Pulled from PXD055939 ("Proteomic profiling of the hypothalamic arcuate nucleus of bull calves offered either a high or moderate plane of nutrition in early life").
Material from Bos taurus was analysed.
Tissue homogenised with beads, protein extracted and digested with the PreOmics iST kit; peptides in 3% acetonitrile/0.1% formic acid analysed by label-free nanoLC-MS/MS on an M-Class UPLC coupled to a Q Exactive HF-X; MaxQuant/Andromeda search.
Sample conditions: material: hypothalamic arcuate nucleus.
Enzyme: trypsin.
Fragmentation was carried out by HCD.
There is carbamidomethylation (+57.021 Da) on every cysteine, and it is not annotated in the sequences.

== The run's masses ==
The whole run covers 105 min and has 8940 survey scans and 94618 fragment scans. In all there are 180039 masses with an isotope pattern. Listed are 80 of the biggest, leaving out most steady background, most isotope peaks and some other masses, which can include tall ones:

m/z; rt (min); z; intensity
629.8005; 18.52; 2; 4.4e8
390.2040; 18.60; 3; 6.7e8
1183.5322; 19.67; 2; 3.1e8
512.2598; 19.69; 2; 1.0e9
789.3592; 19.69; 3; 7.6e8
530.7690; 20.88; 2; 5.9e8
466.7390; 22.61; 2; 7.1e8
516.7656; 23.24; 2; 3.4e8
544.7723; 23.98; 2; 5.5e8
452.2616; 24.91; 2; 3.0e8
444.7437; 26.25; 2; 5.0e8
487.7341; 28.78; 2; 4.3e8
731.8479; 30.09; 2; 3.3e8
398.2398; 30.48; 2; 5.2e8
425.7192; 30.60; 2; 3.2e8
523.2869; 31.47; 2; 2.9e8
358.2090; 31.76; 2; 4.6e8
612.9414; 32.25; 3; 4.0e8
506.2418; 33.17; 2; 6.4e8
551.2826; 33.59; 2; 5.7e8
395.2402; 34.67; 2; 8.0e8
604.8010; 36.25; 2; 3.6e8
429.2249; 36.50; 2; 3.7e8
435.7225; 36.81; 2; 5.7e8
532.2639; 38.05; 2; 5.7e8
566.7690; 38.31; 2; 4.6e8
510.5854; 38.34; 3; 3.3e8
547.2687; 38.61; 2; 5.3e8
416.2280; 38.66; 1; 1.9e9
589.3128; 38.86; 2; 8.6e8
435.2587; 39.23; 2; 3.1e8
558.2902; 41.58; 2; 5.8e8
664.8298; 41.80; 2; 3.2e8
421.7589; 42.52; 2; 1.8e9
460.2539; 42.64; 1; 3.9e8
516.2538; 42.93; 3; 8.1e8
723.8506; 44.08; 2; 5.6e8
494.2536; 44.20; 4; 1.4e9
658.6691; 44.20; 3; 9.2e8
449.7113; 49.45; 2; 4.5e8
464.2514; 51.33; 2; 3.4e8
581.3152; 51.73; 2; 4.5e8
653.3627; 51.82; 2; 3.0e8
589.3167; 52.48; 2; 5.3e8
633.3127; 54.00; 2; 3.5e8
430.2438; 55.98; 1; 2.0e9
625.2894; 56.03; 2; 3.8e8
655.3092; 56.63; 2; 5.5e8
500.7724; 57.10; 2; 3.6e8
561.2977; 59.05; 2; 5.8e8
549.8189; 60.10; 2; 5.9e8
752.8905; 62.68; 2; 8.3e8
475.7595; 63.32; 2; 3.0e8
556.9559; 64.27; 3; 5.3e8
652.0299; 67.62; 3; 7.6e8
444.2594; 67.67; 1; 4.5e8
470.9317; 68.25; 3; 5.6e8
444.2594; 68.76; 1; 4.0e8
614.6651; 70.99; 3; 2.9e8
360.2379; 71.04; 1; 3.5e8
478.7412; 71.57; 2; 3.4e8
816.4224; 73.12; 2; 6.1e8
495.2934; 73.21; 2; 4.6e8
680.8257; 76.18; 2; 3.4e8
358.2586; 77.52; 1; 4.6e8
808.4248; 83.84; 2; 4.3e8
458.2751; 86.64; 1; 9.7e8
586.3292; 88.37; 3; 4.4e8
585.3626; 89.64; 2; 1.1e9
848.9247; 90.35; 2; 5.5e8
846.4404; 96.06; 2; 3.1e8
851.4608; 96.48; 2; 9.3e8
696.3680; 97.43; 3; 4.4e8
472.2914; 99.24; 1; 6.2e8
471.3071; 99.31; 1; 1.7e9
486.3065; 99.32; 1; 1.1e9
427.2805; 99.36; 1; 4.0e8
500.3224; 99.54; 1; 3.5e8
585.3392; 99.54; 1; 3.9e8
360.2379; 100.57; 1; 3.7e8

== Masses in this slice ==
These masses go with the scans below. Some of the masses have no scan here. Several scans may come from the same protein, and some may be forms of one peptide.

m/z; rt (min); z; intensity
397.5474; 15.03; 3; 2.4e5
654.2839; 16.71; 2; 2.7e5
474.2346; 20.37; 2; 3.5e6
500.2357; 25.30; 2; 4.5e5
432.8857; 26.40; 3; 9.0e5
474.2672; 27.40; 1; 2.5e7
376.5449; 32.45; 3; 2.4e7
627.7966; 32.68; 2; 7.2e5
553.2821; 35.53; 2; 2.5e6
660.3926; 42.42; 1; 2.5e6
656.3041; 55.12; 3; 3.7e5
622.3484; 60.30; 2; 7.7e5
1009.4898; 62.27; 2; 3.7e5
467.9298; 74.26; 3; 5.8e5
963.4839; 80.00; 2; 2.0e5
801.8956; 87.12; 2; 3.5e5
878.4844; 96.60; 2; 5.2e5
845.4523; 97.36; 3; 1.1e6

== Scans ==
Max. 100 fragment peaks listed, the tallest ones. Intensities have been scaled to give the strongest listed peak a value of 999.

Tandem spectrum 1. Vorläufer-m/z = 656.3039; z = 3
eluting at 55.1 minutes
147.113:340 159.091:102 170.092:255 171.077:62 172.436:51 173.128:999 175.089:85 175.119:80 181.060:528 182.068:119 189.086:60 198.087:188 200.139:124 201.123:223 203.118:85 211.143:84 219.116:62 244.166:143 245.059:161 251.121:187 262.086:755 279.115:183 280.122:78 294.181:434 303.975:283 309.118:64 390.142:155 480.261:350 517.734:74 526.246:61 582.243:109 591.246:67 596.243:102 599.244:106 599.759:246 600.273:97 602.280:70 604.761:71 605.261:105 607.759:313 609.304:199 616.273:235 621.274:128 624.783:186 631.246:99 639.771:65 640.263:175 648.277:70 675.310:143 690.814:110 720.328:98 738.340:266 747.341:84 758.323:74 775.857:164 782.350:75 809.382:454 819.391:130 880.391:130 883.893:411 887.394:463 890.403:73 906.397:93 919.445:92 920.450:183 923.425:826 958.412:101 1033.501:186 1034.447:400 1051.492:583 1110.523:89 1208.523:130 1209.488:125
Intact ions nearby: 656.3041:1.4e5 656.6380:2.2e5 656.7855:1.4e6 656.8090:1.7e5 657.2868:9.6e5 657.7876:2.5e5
Peptide call: SISEGPSWHVPDSPSCPK
Reliability: 90%
Ion assignments: a2 = 173.128, y8 = 887.394, y16++ = 883.893, y1 = 147.113, y13-H2O++ = 738.340, b2 = 201.123, y14++ = 775.857, y6 = 675.310, y2 = 244.166, imm W = 159.091, y13++ = 747.341, b15++ = 782.350
Probable co-eluting peptide: NM(+15.99)QNAEEWFK/2 at m/z 656.78, with b2 = 262.086, y2 = 294.181, b3 = 390.142, y3 = 480.261, y4 = 609.304, y6 = 809.382, y7 = 923.425

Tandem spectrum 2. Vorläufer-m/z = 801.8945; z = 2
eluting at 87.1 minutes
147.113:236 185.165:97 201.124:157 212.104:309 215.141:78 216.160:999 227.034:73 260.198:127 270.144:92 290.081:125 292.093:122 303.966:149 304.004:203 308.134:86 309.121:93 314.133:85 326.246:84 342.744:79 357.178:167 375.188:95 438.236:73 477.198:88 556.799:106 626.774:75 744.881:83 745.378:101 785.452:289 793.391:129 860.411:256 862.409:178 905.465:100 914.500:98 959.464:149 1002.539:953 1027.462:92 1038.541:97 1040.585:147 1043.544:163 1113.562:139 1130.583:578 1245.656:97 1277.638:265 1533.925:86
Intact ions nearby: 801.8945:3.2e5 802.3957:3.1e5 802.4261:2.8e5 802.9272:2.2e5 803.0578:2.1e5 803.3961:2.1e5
Peptide call: NPNFSEEPWLEIK
Reliability: 99%
Ion assignments: y9 = 1130.583, b2 = 212.104, y6 = 785.452, y10 = 1277.638, y1 = 147.113, y8 = 1043.544, y2 = 260.198, y12++ 13C = 745.378, y7 = 914.500, b3-NH3 = 309.121, b3-H2O = 308.134, y12++ = 744.881

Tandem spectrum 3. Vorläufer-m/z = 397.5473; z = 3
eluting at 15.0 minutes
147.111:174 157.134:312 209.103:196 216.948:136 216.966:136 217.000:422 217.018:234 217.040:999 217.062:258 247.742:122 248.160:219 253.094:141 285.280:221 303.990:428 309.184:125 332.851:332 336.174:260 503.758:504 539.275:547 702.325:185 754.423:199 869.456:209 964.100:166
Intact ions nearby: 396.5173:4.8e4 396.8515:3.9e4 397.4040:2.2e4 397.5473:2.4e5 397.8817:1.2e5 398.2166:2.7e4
Peptide call: LAHDHLQQTK
Reliability: 99%
Ion assignments: y9++ = 539.275, y8++ = 503.758, a2 = 157.134, y8+++ = 336.174, y2 = 248.160, y7 = 869.456, y6 = 754.423, y1 = 147.111, y5++ = 309.184

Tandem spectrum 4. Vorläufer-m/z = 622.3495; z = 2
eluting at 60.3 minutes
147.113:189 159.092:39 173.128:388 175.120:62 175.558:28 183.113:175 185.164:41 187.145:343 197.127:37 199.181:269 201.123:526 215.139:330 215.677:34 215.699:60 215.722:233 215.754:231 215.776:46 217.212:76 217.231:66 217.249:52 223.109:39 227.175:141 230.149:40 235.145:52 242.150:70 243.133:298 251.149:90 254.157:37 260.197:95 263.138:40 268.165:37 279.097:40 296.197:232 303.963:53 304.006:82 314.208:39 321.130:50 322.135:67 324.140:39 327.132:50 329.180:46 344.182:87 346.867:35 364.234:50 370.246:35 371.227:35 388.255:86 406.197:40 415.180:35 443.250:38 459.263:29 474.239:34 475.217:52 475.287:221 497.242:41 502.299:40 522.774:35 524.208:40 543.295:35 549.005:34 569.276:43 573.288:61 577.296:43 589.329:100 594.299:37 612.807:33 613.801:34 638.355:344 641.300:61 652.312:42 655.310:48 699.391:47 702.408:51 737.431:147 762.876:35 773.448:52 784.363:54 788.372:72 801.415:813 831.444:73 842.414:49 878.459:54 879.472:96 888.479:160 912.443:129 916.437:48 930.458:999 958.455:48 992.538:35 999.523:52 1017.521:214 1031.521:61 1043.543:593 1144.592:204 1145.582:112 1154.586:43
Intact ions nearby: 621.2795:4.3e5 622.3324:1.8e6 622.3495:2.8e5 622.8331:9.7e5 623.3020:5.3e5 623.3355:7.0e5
Peptide call: ILEDAISNLQK
Reliability: 85%
Next best: ILEDAISNQLK (5%)
Ion assignments, taking the likeliest candidate: a2 = 199.181, y9 = 1017.521, y1 = 147.113, y8 = 888.479, b2 = 227.175, y5 = 589.329, y3 = 388.255, y7 = 773.448, y6 = 702.408, y4 = 502.299, y3-H2O = 370.246, y3-NH3 = 371.227
Probable co-eluting peptide: VTIEYYSQLK/2 at m/z 622.33, with b2 = 201.123, y2 = 260.197, b3 = 314.208, b4 = 443.250, y4 = 475.287, y6 = 801.415, y7 = 930.458, y8 = 1043.543, y9 = 1144.592

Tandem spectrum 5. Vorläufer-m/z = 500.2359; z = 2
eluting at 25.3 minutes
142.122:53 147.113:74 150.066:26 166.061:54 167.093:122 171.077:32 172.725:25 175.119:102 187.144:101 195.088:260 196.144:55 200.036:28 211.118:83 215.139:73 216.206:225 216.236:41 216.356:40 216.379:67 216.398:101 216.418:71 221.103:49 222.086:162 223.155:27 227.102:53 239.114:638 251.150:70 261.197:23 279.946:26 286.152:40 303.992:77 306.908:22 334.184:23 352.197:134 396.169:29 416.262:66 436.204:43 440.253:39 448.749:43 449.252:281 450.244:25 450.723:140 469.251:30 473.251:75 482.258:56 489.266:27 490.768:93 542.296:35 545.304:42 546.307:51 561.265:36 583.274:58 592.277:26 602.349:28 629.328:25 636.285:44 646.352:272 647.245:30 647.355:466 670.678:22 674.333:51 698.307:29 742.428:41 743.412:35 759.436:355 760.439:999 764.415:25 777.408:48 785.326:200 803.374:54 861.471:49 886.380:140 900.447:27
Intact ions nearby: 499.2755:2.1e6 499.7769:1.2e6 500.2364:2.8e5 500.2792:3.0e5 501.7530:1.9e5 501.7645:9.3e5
Peptide call: ITSDFSSDK
Reliability: 90%
Ion assignments: y7 = 785.326, y8 = 886.380, a2 = 187.144, y1 = 147.113, b2 = 215.139, y5 = 583.274, y4 = 436.204, y6 = 698.307
Probable co-eluting peptide: THLTELQR/2 at m/z 499.28, with y1 = 175.119, b2 = 239.114, b3 = 352.197, y3 = 416.262, y4 = 545.304, y5 = 646.352, y6 = 759.436

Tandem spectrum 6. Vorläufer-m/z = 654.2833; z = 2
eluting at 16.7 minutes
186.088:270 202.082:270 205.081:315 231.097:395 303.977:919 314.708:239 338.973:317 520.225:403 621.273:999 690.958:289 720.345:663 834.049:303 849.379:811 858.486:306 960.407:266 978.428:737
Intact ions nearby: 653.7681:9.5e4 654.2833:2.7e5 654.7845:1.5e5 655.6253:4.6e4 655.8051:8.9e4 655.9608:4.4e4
Peptide call: SGGQEEVTEEDK
Reliability: 99%
Ion assignments: y5 = 621.273, y7 = 849.379, y8 = 978.428, y6 = 720.345, y4 = 520.225, int. TE = 231.097, b3 = 202.082, int. GQ = 186.088, y8-H2O = 960.407

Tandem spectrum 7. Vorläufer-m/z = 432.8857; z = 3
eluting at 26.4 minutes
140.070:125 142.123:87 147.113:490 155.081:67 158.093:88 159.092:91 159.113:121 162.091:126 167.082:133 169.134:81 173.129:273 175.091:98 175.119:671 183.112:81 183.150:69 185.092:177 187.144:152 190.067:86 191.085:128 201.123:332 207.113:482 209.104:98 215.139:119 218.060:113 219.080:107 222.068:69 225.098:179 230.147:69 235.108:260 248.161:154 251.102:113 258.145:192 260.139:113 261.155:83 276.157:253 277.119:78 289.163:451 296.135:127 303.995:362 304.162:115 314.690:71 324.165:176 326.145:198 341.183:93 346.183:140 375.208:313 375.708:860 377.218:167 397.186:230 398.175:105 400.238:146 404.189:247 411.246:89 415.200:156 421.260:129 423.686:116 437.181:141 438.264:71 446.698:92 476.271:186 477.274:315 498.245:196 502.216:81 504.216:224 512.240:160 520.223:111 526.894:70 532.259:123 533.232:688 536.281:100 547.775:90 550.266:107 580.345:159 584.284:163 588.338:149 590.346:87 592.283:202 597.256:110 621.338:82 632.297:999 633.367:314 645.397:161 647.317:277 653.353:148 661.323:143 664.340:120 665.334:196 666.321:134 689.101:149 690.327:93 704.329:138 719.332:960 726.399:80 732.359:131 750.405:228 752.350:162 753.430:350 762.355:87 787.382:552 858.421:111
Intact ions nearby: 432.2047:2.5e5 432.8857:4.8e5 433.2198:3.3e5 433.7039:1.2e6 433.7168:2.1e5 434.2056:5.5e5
Peptide call: LTSHAPGLEDEK
Reliability: 90%
Ion assignments: y7 = 787.382, y1 = 147.113, y2 = 276.157, y11++ = 592.283, y9++ = 498.245, y2-H2O = 258.145, a2 = 187.144, b7 = 664.340, b2 = 215.139, b6++ = 304.162, y8 = 858.421, y4 = 520.223, y6 = 690.327, y4-H2O = 502.216

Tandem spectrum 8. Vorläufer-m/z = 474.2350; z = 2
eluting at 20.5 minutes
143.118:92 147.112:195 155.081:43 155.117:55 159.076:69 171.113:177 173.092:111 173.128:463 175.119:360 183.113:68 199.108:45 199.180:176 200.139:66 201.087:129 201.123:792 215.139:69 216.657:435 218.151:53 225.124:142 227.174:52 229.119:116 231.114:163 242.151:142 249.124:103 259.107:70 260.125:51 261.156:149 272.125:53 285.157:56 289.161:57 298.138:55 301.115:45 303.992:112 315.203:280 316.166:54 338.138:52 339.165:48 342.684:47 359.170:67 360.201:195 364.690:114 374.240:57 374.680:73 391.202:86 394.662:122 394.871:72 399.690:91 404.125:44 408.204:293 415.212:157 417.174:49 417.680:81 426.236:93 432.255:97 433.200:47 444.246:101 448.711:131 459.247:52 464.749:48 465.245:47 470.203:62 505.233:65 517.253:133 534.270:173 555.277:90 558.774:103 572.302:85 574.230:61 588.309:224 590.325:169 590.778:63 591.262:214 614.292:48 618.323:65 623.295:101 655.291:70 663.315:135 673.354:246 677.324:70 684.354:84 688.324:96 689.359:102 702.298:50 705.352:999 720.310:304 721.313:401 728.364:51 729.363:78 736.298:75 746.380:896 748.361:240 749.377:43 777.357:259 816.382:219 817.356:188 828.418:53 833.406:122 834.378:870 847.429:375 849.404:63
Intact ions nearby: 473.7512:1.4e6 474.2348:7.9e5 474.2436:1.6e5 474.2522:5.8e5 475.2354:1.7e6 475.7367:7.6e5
Peptide call: IGNECLNK
Reliability: 99%
Ion assignments: y7 = 834.378, y6 = 777.357, y1 = 147.112, y7-NH3 = 817.356, b2 = 171.113, y4 = 534.270, y2 = 261.156, y5 = 663.315, a2 = 143.118, b5 = 574.230, y3 = 374.240, b3 = 285.157

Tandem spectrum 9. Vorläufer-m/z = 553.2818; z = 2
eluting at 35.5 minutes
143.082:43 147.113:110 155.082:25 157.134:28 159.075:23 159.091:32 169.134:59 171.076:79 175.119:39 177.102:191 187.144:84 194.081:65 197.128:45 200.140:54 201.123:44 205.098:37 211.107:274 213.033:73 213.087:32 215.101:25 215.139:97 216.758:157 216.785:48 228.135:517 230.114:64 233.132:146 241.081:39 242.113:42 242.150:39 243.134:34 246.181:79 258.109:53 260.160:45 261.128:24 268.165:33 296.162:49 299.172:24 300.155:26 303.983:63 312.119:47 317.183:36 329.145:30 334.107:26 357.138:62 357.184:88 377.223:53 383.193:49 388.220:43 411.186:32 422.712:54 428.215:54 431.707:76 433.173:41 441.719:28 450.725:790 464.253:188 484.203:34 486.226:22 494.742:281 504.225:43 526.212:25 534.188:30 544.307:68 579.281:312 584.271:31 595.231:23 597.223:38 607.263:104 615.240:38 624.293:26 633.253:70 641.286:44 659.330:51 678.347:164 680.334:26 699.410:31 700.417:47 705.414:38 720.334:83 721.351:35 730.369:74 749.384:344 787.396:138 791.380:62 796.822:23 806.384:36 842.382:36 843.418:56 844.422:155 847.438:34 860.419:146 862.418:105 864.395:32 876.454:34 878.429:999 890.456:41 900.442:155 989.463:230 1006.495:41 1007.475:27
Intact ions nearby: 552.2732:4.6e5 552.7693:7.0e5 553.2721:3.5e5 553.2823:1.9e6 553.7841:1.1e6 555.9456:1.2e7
Peptide call: VQEAVDSMVK
Reliability: 99%
Ion assignments: y8 = 878.429, b2 = 228.135, y7 = 749.384, y5 = 579.281, y9-H2O++ = 494.742, b2-NH3 = 211.107, y9-NH3 = 989.463, y4 = 464.253, y6 = 678.347, y8-H2O = 860.419, y1 = 147.113, y2 = 246.181, int. QE-CO = 230.114, b4 = 428.215, a2 = 200.140, int. QE = 258.109, y3 = 377.223, int. VDSM = 433.173, y9 = 1006.495, b8-H2O = 842.382, b4-NH3 = 411.186, int. QEA = 329.145, int. EAV = 300.155, int. DSM = 334.107, b6-H2O = 624.293, int. VD = 215.101

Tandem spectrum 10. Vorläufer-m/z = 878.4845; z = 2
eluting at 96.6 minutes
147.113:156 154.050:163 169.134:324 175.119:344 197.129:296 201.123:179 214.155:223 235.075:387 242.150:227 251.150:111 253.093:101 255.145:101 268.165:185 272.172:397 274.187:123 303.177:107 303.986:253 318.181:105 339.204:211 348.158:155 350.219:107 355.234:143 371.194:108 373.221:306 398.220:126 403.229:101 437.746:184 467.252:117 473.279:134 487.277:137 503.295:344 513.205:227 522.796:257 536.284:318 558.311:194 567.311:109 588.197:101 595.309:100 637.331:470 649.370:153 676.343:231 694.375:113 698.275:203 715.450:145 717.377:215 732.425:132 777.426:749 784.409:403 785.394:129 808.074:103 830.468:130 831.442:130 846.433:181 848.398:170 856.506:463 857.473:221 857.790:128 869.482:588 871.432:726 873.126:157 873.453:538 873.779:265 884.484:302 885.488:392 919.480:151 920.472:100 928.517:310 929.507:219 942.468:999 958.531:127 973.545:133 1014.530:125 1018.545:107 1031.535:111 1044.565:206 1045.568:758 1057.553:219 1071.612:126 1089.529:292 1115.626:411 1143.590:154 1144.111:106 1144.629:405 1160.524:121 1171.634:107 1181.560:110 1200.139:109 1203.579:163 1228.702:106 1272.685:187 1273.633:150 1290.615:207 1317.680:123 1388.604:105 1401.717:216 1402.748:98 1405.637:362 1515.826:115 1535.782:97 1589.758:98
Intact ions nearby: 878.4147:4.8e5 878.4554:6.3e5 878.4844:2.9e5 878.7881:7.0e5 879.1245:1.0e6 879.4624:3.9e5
Peptide call: QLLEQVSQDLVSLQR
Reliability: 99%
Ion assignments: y9 = 1045.568, parent-H2O++ = 869.482, y10 = 1144.629, y4 = 503.295, y1 = 175.119, b2 = 242.150, a2 = 214.155, y12 = 1401.717, y11 = 1272.685, y6 = 715.450, b3 = 355.234, y7 = 830.468, y8 = 958.531, b4-NH3 = 467.252, b6-NH3 = 694.375, y2 = 303.177, b5-NH3 = 595.309

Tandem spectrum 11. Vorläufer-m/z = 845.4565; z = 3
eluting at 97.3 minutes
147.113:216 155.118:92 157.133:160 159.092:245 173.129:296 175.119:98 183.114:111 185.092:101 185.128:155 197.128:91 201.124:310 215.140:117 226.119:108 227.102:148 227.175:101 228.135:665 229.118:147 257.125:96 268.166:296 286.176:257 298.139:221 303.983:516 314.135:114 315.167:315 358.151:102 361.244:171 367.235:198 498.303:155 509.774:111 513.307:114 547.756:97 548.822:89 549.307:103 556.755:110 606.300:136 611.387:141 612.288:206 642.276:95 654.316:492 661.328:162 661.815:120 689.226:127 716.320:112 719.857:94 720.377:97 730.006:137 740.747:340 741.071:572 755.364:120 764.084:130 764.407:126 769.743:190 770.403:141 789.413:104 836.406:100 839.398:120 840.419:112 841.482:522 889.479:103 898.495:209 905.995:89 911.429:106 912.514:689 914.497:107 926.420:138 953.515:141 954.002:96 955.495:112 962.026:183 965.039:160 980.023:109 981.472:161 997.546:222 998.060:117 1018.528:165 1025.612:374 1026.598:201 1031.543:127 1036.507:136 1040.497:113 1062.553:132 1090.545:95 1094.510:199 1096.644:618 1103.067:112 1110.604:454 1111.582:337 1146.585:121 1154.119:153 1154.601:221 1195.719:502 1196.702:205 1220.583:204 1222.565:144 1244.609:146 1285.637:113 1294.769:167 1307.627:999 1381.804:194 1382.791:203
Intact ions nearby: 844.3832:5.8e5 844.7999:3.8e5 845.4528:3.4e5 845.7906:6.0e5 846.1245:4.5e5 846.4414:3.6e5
Peptide call: LNSPEAQEGNLSVVALATELHTIK
Reliability: 99%
Ion assignments: y8 = 912.514, b2 = 228.135, y10 = 1096.644, y7 = 841.482, y11 = 1195.719, y21++ = 1110.604, y9 = 1025.612, b3 = 315.167, int. SVV-H2O = 268.166, int. SVV = 286.176, y19++ = 997.546, b3-NH3 = 298.139, y1 = 147.113, b6 = 612.288, y13 = 1381.804, y22+++ = 769.743, y18++ = 962.026, y3 = 361.244, y12 = 1294.769, y4 = 498.303, y22++ = 1154.119, b12-H2O = 1222.565, y18-NH3++ = 953.515, y5 = 611.387, b9 = 926.420, y9++ = 513.307, int. SPE = 314.135, y17-NH3++ = 889.479, y10++ = 548.822

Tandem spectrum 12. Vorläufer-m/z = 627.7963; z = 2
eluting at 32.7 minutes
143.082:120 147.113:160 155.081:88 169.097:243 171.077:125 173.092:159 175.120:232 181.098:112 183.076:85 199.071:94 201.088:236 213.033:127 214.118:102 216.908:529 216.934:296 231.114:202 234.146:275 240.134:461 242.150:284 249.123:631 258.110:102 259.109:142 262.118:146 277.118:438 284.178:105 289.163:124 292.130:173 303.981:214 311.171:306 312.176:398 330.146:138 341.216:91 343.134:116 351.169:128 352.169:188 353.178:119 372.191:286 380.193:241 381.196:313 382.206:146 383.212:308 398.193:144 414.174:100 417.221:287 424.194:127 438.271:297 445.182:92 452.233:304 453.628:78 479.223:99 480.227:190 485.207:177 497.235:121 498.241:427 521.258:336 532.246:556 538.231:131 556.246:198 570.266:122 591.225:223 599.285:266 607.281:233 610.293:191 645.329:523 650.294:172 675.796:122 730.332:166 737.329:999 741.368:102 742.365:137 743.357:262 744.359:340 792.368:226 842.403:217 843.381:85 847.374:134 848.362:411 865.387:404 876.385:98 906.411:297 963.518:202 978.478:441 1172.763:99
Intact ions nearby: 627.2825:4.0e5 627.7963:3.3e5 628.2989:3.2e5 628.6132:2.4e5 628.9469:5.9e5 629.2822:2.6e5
Peptide call: EFLQSESAESK
Reliability: 99%
Ion assignments: y7 = 737.329, a2 = 249.123, y9 = 978.478, b2 = 277.118, y8-NH3 = 848.362, y8 = 865.387, y5 = 521.258, b3-H2O = 372.191, y2 = 234.146, y6 = 650.294, y1 = 147.113, b2-H2O = 259.109, y8-H2O = 847.374, y8-H2O++ = 424.194
Probable co-eluting peptide: EAFNM(+15.99)IDQNR/2 at m/z 627.28, with y1 = 175.120, b2 = 201.088, y2 = 289.163, y3 = 417.221, y4 = 532.246, y5 = 645.329, y6 = 792.368, y7 = 906.411

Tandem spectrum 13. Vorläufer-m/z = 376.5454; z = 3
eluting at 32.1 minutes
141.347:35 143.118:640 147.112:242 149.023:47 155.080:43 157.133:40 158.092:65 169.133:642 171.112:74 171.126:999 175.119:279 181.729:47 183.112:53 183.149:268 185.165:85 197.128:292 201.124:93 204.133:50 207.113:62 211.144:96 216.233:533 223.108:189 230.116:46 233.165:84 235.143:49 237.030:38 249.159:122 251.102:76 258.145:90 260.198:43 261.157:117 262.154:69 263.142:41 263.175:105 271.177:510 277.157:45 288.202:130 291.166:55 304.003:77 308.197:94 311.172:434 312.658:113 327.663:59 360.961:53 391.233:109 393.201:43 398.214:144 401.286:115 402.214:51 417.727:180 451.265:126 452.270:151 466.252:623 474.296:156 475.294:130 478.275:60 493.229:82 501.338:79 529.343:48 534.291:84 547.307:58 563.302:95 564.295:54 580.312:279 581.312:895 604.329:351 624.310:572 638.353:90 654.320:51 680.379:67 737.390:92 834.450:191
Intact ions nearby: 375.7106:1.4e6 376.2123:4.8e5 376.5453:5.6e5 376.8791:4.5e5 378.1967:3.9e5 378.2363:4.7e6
Peptide call: VPPLCSSIVR
Reliability: 80%
Next best: VPLEQLCLR (5%)
Ion assignments, taking the likeliest candidate: a2 = 169.133, y8++ = 466.252, y8+++ = 311.172, b2 = 197.128, y1 = 175.119, y7 = 834.450, y7++ = 417.727, y4 = 474.296, int. PPL = 308.197, y1-NH3 = 158.092, b6 = 654.320

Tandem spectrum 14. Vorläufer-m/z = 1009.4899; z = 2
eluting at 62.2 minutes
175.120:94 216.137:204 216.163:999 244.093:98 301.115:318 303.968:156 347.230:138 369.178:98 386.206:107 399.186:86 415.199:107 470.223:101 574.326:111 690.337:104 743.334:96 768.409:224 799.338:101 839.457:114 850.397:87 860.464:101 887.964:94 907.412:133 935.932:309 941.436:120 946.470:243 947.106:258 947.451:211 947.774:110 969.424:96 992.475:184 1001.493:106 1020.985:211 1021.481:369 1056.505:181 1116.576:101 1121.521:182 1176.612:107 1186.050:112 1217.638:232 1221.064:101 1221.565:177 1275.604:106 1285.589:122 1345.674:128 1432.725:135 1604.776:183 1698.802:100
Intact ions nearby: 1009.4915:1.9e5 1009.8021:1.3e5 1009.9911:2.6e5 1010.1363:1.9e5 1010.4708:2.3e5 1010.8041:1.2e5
Peptide call: DQGLGDSGATQQEAEALSLK
Reliability: 90%
Ion assignments: b3 = 301.115, y11 = 1217.638, y16 = 1604.776, y3 = 347.230, y14 = 1432.725, y10 = 1116.576, y8 = 860.464, b2 = 244.093

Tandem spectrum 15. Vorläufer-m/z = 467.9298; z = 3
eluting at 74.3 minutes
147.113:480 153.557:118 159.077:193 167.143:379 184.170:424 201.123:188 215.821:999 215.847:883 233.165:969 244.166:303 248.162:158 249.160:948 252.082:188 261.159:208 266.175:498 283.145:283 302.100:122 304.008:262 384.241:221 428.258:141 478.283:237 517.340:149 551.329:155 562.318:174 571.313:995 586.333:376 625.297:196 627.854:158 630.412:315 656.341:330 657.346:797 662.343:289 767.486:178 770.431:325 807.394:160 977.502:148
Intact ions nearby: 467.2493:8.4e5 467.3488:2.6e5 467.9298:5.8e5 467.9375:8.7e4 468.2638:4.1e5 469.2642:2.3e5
Peptide call: FLADTSHLLSAVK
Reliability: 99%
Ion assignments: y11++ = 571.313, a2 = 233.165, y1 = 147.113, y6 = 630.412, y9++ = 478.283, y7++ = 384.241, b2 = 261.159, y7 = 767.486, y11-H2O++ = 562.318, y12++ = 627.854, y5 = 517.340

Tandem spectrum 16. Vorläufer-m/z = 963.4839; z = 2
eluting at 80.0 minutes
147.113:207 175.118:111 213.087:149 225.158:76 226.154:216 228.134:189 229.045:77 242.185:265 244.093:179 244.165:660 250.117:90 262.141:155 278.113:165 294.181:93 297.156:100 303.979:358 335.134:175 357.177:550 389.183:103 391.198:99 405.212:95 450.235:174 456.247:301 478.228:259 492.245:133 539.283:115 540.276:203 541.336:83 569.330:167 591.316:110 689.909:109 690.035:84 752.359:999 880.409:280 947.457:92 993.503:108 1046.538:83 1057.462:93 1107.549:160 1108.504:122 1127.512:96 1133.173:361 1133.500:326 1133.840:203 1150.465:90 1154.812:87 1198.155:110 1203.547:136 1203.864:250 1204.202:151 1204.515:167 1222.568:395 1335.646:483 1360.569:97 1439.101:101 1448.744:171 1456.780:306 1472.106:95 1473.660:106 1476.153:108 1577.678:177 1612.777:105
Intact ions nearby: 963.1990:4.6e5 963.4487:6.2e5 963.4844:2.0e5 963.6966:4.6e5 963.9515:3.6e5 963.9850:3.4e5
Peptide call: VTNYILDNLQPDTTYR
Reliability: 99%
Ion assignments: y6 = 752.359, y11 = 1335.646, y10 = 1222.568, int. ILDN = 456.247, y7 = 880.409, b4 = 478.228, y4 = 540.276, a4 = 450.235, y12 = 1448.744, y9 = 1107.549, int. TNYI = 492.245, y1 = 175.118, b5 = 591.316, y8 = 993.503, b3-H2O = 297.156, int. NYI = 391.198, b9 = 1046.538

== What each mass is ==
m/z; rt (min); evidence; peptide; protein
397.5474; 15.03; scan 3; LAHDHLQQTK; SYNE2
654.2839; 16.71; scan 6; SGGQEEVTEEDK; SYNE2
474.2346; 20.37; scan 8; IGNECLNK; CHMP6
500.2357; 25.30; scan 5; ITSDFSSDK; SYNE2
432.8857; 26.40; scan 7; LTSHAPGLEDEK; SYNE2
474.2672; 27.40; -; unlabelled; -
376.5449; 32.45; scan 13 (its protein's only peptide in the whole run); VPPLCSSIVR (uncertain); DDB2, if the peptide is right (rests on one peptide)
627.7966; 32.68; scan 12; EFLQSESAESK; SYNE2
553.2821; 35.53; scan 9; VQEAVDSMVK; FAM136A
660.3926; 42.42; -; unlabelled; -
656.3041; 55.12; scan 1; SISEGPSWHVPDSPSCPK; SYNE2
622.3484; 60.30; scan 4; ILEDAISNLQK; SYNE2
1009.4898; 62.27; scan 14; DQGLGDSGATQQEAEALSLK; SYNE2
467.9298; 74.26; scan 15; FLADTSHLLSAVK; SYNE2
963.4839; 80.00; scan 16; VTNYILDNLQPDTTYR; FNDC3A
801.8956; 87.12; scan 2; NPNFSEEPWLEIK; SYNE2
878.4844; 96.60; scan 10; QLLEQVSQDLVSLQR; SYNE2
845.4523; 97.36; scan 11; LNSPEAQEGNLSVVALATELHTIK; SYNE2

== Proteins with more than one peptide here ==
- Scans 1, 2, 3, 4, 5, 6, 7, 10, 11, 12, 14 and 15: 12 peptides of Nesprin-2 (SYNE2, F1MF78). These scans cover residues 1144-1152, 1422-1433, 2221-2233, 2659-2682, 2707-2717, 4306-4325, 4763-4772, 5721-5733, 6353-6364, 6478-6495, 6650-6660 and 6786-6800 of its 6920 residues.